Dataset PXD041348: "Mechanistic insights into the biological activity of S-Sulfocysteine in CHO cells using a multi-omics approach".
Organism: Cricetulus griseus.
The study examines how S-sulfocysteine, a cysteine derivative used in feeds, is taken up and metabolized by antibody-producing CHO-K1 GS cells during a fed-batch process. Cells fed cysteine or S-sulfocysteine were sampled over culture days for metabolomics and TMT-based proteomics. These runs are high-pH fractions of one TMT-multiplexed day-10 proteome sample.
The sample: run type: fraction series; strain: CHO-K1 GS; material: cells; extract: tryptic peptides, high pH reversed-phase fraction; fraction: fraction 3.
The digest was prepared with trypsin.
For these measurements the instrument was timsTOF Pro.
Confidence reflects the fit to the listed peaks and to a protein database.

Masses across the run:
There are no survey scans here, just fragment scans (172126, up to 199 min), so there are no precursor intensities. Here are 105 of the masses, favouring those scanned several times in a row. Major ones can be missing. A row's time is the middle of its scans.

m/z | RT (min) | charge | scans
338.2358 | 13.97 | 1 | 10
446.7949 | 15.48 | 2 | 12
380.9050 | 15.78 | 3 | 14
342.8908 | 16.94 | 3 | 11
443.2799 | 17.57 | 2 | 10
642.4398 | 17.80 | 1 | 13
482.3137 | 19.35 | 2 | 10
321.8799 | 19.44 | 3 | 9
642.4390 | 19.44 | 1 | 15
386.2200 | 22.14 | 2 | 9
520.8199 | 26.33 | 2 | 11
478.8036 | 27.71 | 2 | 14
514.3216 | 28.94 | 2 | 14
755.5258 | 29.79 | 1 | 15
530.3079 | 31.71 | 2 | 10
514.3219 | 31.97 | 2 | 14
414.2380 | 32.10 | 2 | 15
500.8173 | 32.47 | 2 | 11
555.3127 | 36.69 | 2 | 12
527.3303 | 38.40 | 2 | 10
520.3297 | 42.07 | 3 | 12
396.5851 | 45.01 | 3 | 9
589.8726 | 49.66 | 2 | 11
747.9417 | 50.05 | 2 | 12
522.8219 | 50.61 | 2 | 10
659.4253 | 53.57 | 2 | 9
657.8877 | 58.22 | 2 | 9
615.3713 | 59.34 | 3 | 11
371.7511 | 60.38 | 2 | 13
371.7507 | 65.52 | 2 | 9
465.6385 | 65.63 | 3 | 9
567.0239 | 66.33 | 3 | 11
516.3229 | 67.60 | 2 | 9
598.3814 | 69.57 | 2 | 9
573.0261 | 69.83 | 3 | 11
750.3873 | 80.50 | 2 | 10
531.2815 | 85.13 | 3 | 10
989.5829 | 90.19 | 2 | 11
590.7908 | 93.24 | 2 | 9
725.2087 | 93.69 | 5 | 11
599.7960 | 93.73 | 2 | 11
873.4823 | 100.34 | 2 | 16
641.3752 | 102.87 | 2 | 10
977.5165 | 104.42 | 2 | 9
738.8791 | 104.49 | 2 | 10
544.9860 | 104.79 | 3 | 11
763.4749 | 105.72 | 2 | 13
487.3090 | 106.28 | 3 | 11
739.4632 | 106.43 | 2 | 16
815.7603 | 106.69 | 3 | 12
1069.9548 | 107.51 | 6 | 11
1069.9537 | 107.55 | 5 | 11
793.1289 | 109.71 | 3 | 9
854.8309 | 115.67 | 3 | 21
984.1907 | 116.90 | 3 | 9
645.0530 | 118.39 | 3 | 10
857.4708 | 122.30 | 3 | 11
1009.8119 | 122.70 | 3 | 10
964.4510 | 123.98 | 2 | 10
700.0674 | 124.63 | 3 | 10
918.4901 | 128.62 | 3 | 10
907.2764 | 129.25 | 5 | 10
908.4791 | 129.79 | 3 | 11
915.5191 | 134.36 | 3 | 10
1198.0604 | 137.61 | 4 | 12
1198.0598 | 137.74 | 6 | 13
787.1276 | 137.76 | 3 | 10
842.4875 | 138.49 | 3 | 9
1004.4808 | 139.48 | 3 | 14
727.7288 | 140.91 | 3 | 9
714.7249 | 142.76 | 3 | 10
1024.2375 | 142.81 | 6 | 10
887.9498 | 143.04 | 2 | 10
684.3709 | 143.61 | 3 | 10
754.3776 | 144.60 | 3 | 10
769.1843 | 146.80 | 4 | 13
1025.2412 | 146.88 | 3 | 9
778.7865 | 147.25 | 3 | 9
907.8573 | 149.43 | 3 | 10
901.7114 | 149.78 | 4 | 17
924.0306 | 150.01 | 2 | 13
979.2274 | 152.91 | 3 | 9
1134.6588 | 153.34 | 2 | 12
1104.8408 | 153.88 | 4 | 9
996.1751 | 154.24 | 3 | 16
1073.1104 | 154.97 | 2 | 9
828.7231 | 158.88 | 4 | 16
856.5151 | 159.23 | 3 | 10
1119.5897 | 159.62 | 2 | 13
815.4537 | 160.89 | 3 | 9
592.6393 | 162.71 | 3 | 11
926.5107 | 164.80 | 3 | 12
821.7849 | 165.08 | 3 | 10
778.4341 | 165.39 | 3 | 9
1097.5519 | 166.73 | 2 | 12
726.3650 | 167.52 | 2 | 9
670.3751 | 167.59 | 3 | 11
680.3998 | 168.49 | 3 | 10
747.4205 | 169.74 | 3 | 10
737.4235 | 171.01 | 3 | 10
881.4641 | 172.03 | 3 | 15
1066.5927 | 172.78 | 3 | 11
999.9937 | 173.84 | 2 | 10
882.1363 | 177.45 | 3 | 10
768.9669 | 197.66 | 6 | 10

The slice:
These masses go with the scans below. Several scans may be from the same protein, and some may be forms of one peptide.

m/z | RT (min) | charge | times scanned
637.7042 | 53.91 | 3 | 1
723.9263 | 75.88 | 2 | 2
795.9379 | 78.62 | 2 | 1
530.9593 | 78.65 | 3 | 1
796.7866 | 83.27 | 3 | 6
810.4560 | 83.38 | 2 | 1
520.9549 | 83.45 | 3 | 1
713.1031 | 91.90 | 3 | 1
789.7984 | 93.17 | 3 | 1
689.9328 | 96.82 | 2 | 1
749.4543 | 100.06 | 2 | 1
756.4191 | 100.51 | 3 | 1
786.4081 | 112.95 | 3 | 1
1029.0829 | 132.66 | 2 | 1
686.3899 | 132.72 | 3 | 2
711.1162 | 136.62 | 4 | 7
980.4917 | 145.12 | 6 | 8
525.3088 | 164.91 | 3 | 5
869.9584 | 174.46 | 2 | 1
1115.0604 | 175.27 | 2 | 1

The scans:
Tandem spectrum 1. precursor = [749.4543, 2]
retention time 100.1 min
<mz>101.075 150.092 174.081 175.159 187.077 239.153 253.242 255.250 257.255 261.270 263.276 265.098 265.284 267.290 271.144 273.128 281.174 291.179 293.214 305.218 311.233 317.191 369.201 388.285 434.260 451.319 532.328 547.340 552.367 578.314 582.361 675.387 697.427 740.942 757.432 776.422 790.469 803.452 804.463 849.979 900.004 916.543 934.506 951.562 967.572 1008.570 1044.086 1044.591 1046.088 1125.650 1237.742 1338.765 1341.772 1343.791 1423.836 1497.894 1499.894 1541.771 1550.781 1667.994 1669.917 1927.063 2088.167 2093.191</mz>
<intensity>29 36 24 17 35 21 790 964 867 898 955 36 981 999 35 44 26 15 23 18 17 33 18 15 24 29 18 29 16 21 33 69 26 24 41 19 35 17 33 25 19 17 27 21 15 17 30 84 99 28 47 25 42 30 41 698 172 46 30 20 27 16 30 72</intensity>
Ions assigned:
434.260 b1+
451.319 y1+
547.340 b2+
582.361 y2+
740.942 p-NH3++
803.452 b4+
916.543 b5+
951.562 y5+
1497.894 p+
Assignment: (tmtpro)-ELQQIMK(tmtpro), 0.40; (tmtpro)-EIQQIMK(tmtpro), 0.40
These differ only by I and L, which have the same mass.
Protein: glutamine--fructose-6-phosphate transaminase (isomerizing) (LOC113839031, A0A9J7K3R0), if the peptide is right

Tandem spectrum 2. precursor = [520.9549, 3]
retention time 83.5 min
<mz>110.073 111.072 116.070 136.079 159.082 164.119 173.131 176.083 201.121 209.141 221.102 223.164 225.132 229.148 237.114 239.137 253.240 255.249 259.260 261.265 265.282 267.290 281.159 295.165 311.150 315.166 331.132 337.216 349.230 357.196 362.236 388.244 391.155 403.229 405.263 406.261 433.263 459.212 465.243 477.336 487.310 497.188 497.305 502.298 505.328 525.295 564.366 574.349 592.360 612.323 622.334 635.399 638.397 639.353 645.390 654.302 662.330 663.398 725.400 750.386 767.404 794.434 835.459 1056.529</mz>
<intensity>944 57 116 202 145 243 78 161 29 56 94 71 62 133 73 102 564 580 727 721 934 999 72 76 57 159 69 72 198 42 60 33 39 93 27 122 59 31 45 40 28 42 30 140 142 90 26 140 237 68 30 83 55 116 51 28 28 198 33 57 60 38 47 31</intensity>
Ions assigned:
110.073 imm. H
403.229 y3+
406.261 b1+
465.243 int. HVLD
477.336 a2+
502.298 y4+
505.328 b2+
564.366 a3+
574.349 b3-H2O+
592.360 b3+
622.334 y5-NH3+
635.399 a4+
639.353 y5+
645.390 b4-H2O+
663.398 b4+
750.386 y6-NH3+
767.404 y6+
794.434 b5+
1056.529 y9+
Assignment: (tmtpro)-TVSAMQHVLDR, 0.99
Protein: Pyridoxal kinase (Pdxk, A0A3L7IG66)

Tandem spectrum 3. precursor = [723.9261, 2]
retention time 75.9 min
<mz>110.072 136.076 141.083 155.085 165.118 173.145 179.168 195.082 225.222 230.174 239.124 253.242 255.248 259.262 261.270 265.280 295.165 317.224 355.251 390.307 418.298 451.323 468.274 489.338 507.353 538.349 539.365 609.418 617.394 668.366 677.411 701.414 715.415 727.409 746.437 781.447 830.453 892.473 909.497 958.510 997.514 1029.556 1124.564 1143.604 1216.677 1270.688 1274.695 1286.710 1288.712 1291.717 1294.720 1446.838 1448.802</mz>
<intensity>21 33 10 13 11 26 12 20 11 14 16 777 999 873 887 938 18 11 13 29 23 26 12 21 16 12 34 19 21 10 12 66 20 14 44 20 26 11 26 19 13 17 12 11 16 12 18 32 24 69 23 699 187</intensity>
Ions assigned:
136.076 imm. Y
390.307 a1+
418.298 b1+
451.323 y1+
489.338 b2+
538.349 y2+
617.394 b3+
701.414 y3+
715.415 p-NH3++
746.437 b4+
830.453 y4+
892.473 b5-NH3+
909.497 b5+
958.510 y5+
1029.556 y6+
1446.838 p+
Assignment: (tmtpro)-LAQEYSK(tmtpro), 0.90
Protein: Protein phosphatase 1 regulatory subunit 21 (Ppp1r21, A0A9J7JSV8)

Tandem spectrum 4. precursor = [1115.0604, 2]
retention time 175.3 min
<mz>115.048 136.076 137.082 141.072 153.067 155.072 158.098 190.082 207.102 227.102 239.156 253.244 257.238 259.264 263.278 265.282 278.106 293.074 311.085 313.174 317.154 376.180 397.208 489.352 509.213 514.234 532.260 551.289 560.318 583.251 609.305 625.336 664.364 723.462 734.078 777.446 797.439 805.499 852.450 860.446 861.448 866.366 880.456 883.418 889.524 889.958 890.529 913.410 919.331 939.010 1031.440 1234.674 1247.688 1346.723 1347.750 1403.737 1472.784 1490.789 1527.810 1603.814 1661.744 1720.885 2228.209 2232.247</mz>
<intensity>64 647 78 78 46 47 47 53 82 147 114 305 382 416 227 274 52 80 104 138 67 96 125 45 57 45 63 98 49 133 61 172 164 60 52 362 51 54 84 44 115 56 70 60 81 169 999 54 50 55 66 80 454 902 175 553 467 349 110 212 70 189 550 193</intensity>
Ions assigned:
136.076 imm. Y
190.082 y2+
227.102 int. PE
514.234 int. PEMVG
551.289 b2+
664.364 b3+
777.446 b4+
866.366 y9-NH3+
890.529 b5+
1247.688 b8+
1346.723 b9+
1403.737 b10+
1472.784 b11-H2O+
1490.789 b11+
1603.814 b12-H2O+
1720.885 b13+
Assignment: (tmtpro)-DMIILPEMVGSMVGVYNG, 0.99
Protein: 40S ribosomal protein S15 (Rps15, A0A8C2LFJ8)

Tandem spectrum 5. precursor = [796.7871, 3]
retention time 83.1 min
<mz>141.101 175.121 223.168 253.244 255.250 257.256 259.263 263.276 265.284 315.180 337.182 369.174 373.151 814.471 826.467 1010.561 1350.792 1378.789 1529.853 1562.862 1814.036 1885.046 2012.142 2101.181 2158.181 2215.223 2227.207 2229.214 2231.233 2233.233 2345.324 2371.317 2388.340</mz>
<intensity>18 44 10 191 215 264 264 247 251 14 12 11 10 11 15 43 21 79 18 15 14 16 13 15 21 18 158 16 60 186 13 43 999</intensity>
Ions assigned:
175.121 y1+
814.471 y12++
826.467 y7+
1010.561 y9+
1350.792 a8+
1378.789 b8+
1562.862 b10+
1814.036 y14+
1885.046 y15+
2101.181 b15+
2388.340 p+
Assignment: (tmtpro)-AQAGEGQK(tmtpro)PSPAQLELR, 0.90
Protein: Pyridoxal kinase (Pdxk, A0A3L7IG66)

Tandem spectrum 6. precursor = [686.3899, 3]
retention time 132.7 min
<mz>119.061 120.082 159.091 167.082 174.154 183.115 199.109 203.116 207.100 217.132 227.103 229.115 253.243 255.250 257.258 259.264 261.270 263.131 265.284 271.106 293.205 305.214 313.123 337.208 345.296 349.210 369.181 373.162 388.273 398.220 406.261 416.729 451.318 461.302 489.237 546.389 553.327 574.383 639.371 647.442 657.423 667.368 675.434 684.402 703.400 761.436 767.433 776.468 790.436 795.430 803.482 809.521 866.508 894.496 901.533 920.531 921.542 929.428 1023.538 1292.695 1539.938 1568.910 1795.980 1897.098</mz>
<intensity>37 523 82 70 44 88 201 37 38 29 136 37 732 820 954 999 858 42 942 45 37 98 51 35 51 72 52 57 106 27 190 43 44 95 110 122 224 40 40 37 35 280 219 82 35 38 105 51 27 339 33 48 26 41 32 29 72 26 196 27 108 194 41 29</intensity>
Ions assigned:
120.082 imm. F
305.214 tag ion
406.261 b1+
489.237 y4+
553.327 b2+
639.371 a3+
657.423 int. EIK(tmtpro)-H2O
667.368 b3+
675.434 int. EIK(tmtpro)
767.433 a4+
790.436 int. K(tmtpro)PEM
795.430 b4+
894.496 b5+
921.542 y5+
1023.538 b6+
1568.910 b8+
Assignment: (tmtpro)-TFNQVEIK(tmtpro)PEMI, 0.99
Protein: 40S ribosomal protein S15 (Rps15, A0A8C2LFJ8)

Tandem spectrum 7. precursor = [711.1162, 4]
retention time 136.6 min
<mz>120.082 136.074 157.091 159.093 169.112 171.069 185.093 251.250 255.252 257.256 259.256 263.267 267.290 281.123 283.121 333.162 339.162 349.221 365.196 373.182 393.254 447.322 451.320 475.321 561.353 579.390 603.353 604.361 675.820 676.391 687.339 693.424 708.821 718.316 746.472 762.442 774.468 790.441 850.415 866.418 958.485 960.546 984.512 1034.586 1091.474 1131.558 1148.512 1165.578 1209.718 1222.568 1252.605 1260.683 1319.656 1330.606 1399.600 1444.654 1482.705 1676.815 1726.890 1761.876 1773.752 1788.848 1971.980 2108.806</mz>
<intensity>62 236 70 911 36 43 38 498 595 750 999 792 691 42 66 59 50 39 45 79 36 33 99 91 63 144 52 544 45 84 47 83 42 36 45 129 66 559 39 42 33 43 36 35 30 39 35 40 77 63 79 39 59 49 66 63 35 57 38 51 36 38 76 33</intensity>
Ions assigned: no ion series assigned
Assignment: no confident match

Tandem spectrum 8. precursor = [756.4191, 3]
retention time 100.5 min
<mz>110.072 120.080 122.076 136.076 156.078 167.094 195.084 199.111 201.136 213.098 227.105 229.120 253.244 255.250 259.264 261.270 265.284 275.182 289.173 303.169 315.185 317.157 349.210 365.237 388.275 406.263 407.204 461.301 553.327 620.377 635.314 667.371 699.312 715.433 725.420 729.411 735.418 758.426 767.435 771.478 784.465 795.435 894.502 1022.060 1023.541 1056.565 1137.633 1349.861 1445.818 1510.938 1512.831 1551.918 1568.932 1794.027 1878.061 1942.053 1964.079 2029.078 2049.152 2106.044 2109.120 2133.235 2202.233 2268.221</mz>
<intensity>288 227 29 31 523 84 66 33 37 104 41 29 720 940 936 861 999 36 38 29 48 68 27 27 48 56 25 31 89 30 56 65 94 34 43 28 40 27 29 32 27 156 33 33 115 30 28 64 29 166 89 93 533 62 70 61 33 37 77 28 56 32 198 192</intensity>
Compared with scan 6, this peptide measures about 210.09 Da heavier. The peaks in common include that scan's b1+, b2+, b3+, b4+, b5+, b6+ and b8+. Moved by the same mass: scan 6's y4+ to 699.312 (y6+ here).
Ions assigned:
110.072 imm. H
120.080 imm. F
156.078 y1+
213.098 y2+
406.263 b1+
553.327 b2+
635.314 y6-CH4SO+
667.371 b3+
699.312 y6+
767.435 a4+
795.435 b4+
894.502 b5+
1023.541 b6+
1551.918 b8-NH3+
1568.932 b8+
1878.061 b11-CH4SO+
1942.053 b11+
Assignment: (tmtpro)-TFNQVEIK(tmtpro)PEM(ox)IGH, 0.90; (tmtpro)-TFNQVEIK(tmtpro)P(ox)EMIGH, 0.10
The peaks do not settle the modification site.
Protein: 40S ribosomal protein S15 (Rps15, A0A8C2LFJ8)

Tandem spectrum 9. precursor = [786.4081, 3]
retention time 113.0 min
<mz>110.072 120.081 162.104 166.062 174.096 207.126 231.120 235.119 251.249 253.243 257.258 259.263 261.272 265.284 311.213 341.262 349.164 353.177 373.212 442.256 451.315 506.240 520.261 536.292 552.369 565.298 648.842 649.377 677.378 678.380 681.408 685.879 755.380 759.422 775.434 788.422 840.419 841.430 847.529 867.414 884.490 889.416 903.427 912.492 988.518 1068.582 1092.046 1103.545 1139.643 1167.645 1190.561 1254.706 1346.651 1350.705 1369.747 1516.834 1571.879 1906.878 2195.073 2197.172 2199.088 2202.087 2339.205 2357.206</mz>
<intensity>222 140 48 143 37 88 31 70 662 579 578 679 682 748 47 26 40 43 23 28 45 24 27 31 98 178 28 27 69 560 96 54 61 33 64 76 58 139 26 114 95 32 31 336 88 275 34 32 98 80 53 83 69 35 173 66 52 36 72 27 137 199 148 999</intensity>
Ions assigned:
110.072 imm. H
120.081 imm. F
451.315 y1+
552.369 y2+
565.298 b2+
678.380 b3+
681.408 y3+
775.434 b4+
840.419 y12++
841.430 y4+
884.490 a5+
903.427 b13++
912.492 b5+
988.518 y5+
1068.582 b7+
1103.545 y6+
1167.645 b8+
1190.561 y7+
1346.651 y9+
1906.878 b14+
2357.206 p+
Assignment: (tmtpro)-EMLPHVGVSDFC(cam)ETK(tmtpro), 0.99
Protein: DNA-directed RNA polymerase subunit beta (Polr2b, A0A061IR03)

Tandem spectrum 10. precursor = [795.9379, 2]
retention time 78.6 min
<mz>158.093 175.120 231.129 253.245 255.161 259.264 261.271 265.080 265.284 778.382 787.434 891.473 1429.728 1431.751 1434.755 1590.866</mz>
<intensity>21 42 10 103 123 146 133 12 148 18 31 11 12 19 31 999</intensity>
Ions assigned:
158.093 y1-NH3+
175.120 y1+
778.382 b4+
787.434 p-NH3++
891.473 b5+
1590.866 p+
Assignment: (tmtpro)-C(cam)QNALQQVVAR, 0.90
Protein: glutamine--fructose-6-phosphate transaminase (isomerizing) (LOC113839031, A0A9J7K3R0)

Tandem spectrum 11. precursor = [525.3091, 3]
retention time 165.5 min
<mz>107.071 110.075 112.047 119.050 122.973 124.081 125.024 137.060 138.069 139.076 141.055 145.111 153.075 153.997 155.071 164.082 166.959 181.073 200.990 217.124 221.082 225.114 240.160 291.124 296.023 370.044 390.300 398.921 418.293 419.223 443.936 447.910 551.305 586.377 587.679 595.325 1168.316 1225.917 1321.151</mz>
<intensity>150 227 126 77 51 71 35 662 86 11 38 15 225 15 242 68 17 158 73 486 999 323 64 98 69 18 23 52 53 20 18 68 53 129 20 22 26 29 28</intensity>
Ions assigned: no ion series assigned
Assignment: not identified

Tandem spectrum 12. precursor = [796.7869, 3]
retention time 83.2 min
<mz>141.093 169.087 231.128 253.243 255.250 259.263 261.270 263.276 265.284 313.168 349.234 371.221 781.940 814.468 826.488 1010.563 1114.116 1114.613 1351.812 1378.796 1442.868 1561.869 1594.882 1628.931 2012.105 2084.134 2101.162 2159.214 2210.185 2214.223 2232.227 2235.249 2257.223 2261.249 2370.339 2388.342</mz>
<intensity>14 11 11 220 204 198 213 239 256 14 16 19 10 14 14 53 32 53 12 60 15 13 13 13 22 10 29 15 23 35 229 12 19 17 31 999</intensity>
The same precursor as scan 5 and at about the same time. Shared peaks include that scan's b8+, b15+, y9+ and y12++.
Ions assigned:
781.940 b10++
814.468 y12++
826.488 y7+
1010.563 y9+
1378.796 b8+
1442.868 y10+
2084.134 b15-NH3+
2101.162 b15+
2214.223 b16+
2388.342 p+
Assignment: (tmtpro)-AQAGEGQK(tmtpro)PSPAQLELR, 0.90
Protein: Pyridoxal kinase (Pdxk, A0A3L7IG66)

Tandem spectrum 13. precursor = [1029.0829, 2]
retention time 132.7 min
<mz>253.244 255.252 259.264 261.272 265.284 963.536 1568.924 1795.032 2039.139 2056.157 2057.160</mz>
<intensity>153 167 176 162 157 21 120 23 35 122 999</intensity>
Ions assigned:
963.536 b11++
1568.924 b8+
1795.032 b10+
2057.160 p+
Assignment: (tmtpro)-TFNQVEIK(tmtpro)PEMI, 0.85
Protein: 40S ribosomal protein S15 (Rps15, A0A8C2LFJ8)

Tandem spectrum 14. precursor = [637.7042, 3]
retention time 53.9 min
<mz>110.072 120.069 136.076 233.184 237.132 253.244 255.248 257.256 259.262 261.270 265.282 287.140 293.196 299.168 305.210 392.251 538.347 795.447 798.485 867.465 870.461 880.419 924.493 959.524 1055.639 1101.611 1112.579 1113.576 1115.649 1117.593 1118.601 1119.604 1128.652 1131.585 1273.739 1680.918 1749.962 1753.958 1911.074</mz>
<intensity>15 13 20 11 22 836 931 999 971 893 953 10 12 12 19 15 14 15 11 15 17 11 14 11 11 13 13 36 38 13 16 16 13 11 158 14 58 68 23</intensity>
Ions assigned:
136.076 imm. Y
392.251 b1+
538.347 y2+
795.447 y4+
924.493 y5+
Assignment: (tmtpro)-SYK(tmtpro)EQESK(tmtpro), 0.90
Protein: DNA-directed RNA polymerase subunit beta (Polr2b, A0A061IR03)

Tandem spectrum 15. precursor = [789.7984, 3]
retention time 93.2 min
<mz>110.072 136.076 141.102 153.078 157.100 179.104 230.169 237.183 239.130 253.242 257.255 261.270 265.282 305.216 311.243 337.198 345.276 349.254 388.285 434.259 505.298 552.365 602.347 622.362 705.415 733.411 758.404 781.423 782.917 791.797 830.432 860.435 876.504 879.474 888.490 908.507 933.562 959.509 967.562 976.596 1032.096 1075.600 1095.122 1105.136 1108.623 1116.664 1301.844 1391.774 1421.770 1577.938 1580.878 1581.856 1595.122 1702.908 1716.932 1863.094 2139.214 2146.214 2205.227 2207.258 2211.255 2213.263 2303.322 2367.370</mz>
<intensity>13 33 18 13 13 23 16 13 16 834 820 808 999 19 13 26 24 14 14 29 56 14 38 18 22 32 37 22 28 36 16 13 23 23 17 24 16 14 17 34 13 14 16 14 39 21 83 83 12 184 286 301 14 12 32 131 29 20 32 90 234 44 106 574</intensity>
Ions assigned:
434.259 b1+
505.298 b2+
552.365 y2+
602.347 b3+
830.432 b5+
908.507 b11++
967.562 y12++
976.596 y6+
1391.774 b7+
1716.932 b10+
1863.094 y11+
2367.370 p+
Assignment: (tmtpro)-EAPPMEK(tmtpro)PEVVK(tmtpro)T, 0.80
Protein: 40S ribosomal protein S15 (Rps15, A0A8C2LFJ8), if the peptide is right

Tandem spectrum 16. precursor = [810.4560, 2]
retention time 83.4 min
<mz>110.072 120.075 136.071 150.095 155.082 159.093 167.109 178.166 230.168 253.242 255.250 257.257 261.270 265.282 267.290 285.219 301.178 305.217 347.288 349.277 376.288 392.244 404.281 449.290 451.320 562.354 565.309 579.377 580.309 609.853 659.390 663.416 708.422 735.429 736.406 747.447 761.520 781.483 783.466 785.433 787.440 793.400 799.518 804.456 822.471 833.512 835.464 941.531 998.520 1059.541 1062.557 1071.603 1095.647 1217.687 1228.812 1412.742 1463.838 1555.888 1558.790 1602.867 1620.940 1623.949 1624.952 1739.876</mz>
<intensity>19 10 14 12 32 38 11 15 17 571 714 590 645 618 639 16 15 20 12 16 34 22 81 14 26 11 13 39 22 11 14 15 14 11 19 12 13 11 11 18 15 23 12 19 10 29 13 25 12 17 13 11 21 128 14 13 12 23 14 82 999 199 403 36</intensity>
Ions assigned:
451.320 y1+
580.309 b3+
736.406 b5+
785.433 y4+
835.464 b6+
941.531 y6+
998.520 b7+
Assignment: (tmtpro)-GSMVGVYNGK(tmtpro), 0.50
Protein: 40S ribosomal protein S15 (Rps15, A0A8C2LFJ8), if the peptide is right

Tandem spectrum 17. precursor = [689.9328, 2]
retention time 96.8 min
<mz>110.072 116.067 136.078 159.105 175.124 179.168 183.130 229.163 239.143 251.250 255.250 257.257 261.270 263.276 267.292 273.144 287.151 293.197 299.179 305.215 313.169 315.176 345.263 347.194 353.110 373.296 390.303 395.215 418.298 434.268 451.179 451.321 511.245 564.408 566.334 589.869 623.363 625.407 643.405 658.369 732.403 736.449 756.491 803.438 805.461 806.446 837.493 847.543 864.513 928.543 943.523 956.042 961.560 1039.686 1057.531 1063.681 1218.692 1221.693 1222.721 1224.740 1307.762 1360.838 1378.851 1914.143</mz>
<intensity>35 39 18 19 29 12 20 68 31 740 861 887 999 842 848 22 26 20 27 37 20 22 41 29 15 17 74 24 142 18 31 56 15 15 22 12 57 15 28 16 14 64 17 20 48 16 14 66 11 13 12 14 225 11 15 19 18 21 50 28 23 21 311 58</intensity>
Ions assigned:
305.215 tag ion
390.303 a1+
418.298 b1+
451.321 y1+
623.363 y3+
625.407 b3-H2O+
643.405 b3+
736.449 y4+
756.491 b4+
864.513 y5+
928.543 b6+
961.560 y6+
1378.851 p+
Assignment: (tmtpro)-IPQIGDK(tmtpro), 0.90
Protein: DNA-directed RNA polymerase subunit beta (Polr2b, A0A061IR03)

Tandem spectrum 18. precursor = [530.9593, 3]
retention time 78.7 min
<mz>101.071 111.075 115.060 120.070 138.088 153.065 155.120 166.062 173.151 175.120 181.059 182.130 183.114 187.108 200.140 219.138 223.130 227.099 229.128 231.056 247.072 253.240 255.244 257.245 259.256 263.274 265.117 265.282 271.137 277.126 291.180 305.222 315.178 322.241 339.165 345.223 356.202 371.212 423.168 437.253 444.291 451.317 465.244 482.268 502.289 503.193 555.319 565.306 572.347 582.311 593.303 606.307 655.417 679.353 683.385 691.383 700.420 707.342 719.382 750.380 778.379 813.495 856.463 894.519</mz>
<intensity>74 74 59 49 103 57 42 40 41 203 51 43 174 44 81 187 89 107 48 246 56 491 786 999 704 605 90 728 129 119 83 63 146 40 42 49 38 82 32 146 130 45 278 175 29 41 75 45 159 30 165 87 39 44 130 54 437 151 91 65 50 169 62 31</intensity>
Ions assigned:
101.071 imm. Q
175.120 y1+
229.128 y2-NH3+
345.223 y3+
437.253 a1+
444.291 y4+
465.244 b1+
555.319 y5-NH3+
565.306 a2+
572.347 y5+
593.303 b2+
679.353 a3+
683.385 y6-NH3+
700.420 y6+
707.342 b3+
778.379 b4+
813.495 y7+
Assignment: (tmtpro)-C(cam)QNALQQVVAR, 0.99
Protein: glutamine--fructose-6-phosphate transaminase (isomerizing) (LOC113839031, A0A9J7K3R0)

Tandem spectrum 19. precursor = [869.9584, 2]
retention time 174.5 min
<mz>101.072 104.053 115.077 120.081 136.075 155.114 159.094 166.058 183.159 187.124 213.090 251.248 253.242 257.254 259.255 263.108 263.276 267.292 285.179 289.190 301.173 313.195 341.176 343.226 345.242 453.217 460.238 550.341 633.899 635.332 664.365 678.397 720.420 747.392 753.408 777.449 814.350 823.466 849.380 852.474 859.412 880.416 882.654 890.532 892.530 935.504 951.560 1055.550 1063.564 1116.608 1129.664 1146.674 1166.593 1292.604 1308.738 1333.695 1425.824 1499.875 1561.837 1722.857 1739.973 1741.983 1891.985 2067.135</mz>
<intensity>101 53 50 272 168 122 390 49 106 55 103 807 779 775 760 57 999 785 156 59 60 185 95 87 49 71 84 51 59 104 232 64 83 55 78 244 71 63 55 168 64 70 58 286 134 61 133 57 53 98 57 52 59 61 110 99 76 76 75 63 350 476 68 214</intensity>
Compared with scan 4, the neutral mass is about 490.20 Da lighter. Shared peaks include scan 4's b3+, b4+ and b5+.
Ions assigned:
104.053 imm. M
664.365 b3+
777.449 b4+
849.380 y8+
890.532 b5+
Assignment: (tmtpro)-DMIILPEMVGSMV, 0.65
Protein: 40S ribosomal protein S15 (Rps15, A0A8C2LFJ8), if the peptide is right

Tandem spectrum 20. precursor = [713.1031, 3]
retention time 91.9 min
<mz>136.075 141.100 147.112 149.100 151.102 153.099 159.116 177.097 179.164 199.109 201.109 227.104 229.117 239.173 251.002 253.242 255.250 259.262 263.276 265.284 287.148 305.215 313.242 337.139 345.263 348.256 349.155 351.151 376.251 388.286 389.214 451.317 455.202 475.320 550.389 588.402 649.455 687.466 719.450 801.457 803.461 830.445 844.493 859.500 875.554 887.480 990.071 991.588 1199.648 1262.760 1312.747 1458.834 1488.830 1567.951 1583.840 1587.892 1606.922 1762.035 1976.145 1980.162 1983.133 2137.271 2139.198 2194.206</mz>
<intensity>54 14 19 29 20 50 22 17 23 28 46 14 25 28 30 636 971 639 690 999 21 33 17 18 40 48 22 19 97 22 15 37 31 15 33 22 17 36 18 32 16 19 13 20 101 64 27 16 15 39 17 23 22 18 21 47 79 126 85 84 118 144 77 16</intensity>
Ions assigned:
305.215 tag ion
348.256 a1+
376.251 b1+
451.317 y1+
550.389 y2+
649.455 y3+
830.445 b5+
875.554 y5+
1262.760 b6+
1488.830 b8+
1567.951 y8+
1587.892 b9+
1762.035 y10+
2137.271 p+
Assignment: (tmtpro)-APPMEK(tmtpro)PEVVK(tmtpro), 0.70
Protein: 40S ribosomal protein S15 (Rps15, A0A8C2LFJ8), if the peptide is right

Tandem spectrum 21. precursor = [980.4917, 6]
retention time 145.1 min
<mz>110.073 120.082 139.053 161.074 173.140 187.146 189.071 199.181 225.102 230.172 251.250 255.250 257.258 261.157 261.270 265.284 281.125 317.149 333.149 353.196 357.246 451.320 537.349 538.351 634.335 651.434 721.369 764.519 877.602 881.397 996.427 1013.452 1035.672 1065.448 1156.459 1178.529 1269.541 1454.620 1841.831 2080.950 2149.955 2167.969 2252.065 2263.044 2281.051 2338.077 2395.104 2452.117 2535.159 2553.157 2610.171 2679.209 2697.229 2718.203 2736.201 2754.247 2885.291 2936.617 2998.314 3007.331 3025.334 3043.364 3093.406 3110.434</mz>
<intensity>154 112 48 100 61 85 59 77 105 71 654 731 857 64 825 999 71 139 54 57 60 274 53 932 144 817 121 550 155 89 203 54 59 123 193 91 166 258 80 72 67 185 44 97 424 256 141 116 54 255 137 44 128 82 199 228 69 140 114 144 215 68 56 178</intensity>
Ions assigned: no ion series assigned
Assignment: no reliable match
Part of the spectrum fits: (tmtpro)-EAESC(cam)DC(cam)LQGFQLTHSLGGGTGSGMGTLLISK(tmtpro) [z=4] - y1+ 451.320, y2+ 538.351, b3+ 634.335, y3+ 651.434, b4+ 721.369, y4+ 764.519, y5+ 877.602, b5+ 881.397, b6+ 996.427, y7+ 1035.672, b7+ 1156.459, b8+ 1269.541, b10+ 1454.620, b15+ 2080.950, b16+ 2167.969, b17+ 2281.051, b18+ 2338.077, b19+ 2395.104, b20+ 2452.117, b21+ 2553.157, b23+ 2697.229, b24+ 2754.247, b25+ 2885.291, b27+ 3043.364

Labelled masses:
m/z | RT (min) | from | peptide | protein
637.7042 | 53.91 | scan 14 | (tmtpro)-SYK(tmtpro)EQESK(tmtpro) | Polr2b
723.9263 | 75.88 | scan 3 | (tmtpro)-LAQEYSK(tmtpro) | Ppp1r21
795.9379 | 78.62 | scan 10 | (tmtpro)-C(cam)QNALQQVVAR | glutamine--fructose-6-phosphate transaminase (isomerizing) (A0A9J7K3R0)
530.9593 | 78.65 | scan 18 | (tmtpro)-C(cam)QNALQQVVAR | glutamine--fructose-6-phosphate transaminase (isomerizing) (A0A9J7K3R0)
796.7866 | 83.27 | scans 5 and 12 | (tmtpro)-AQAGEGQK(tmtpro)PSPAQLELR | Pdxk
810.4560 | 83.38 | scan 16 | (tmtpro)-GSMVGVYNGK(tmtpro) (only a guess) | Rps15, if the peptide is right
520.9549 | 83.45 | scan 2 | (tmtpro)-TVSAMQHVLDR | Pdxk
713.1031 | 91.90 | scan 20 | (tmtpro)-APPMEK(tmtpro)PEVVK(tmtpro) (uncertain) | Rps15, if the peptide is right
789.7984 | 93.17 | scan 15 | (tmtpro)-EAPPMEK(tmtpro)PEVVK(tmtpro)T (uncertain) | Rps15, if the peptide is right
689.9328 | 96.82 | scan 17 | (tmtpro)-IPQIGDK(tmtpro) | Polr2b
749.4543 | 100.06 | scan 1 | (tmtpro)-ELQQIMK(tmtpro) (only a guess) | glutamine--fructose-6-phosphate transaminase (isomerizing) (A0A9J7K3R0), if the peptide is right
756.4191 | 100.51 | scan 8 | (tmtpro)-TFNQVEIK(tmtpro)PEM(ox)IGH (site uncertain) | Rps15
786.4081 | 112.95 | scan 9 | (tmtpro)-EMLPHVGVSDFC(cam)ETK(tmtpro) | Polr2b
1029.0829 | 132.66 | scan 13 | (tmtpro)-TFNQVEIK(tmtpro)PEMI | Rps15
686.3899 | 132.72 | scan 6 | (tmtpro)-TFNQVEIK(tmtpro)PEMI | Rps15
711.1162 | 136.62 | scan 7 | unlabelled | -
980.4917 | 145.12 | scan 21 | unlabelled | -
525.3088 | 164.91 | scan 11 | unlabelled | -
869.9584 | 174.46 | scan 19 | (tmtpro)-DMIILPEMVGSMV (uncertain) | Rps15, if the peptide is right
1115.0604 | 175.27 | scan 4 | (tmtpro)-DMIILPEMVGSMVGVYNG | Rps15

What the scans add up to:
- Scans 2, 5 and 12: 2 peptides of Pyridoxal kinase (Pdxk, A0A3L7IG66). These scans cover residues 259-269 and 276-292 of its 312 residues.
- Scans 4, 6, 8 and 13: 3 peptides of 40S ribosomal protein S15 (Rps15, A0A8C2LFJ8). These scans cover residues 87-104 and 106-119 of its 150 residues. Scans 15, 16, 19 and 20 may belong here too.
- Scans 9, 14 and 17: 3 peptides of DNA-directed RNA polymerase subunit beta (Polr2b, A0A061IR03). These scans cover residues 346-360, 813-820 and 928-934 of its 1174 residues.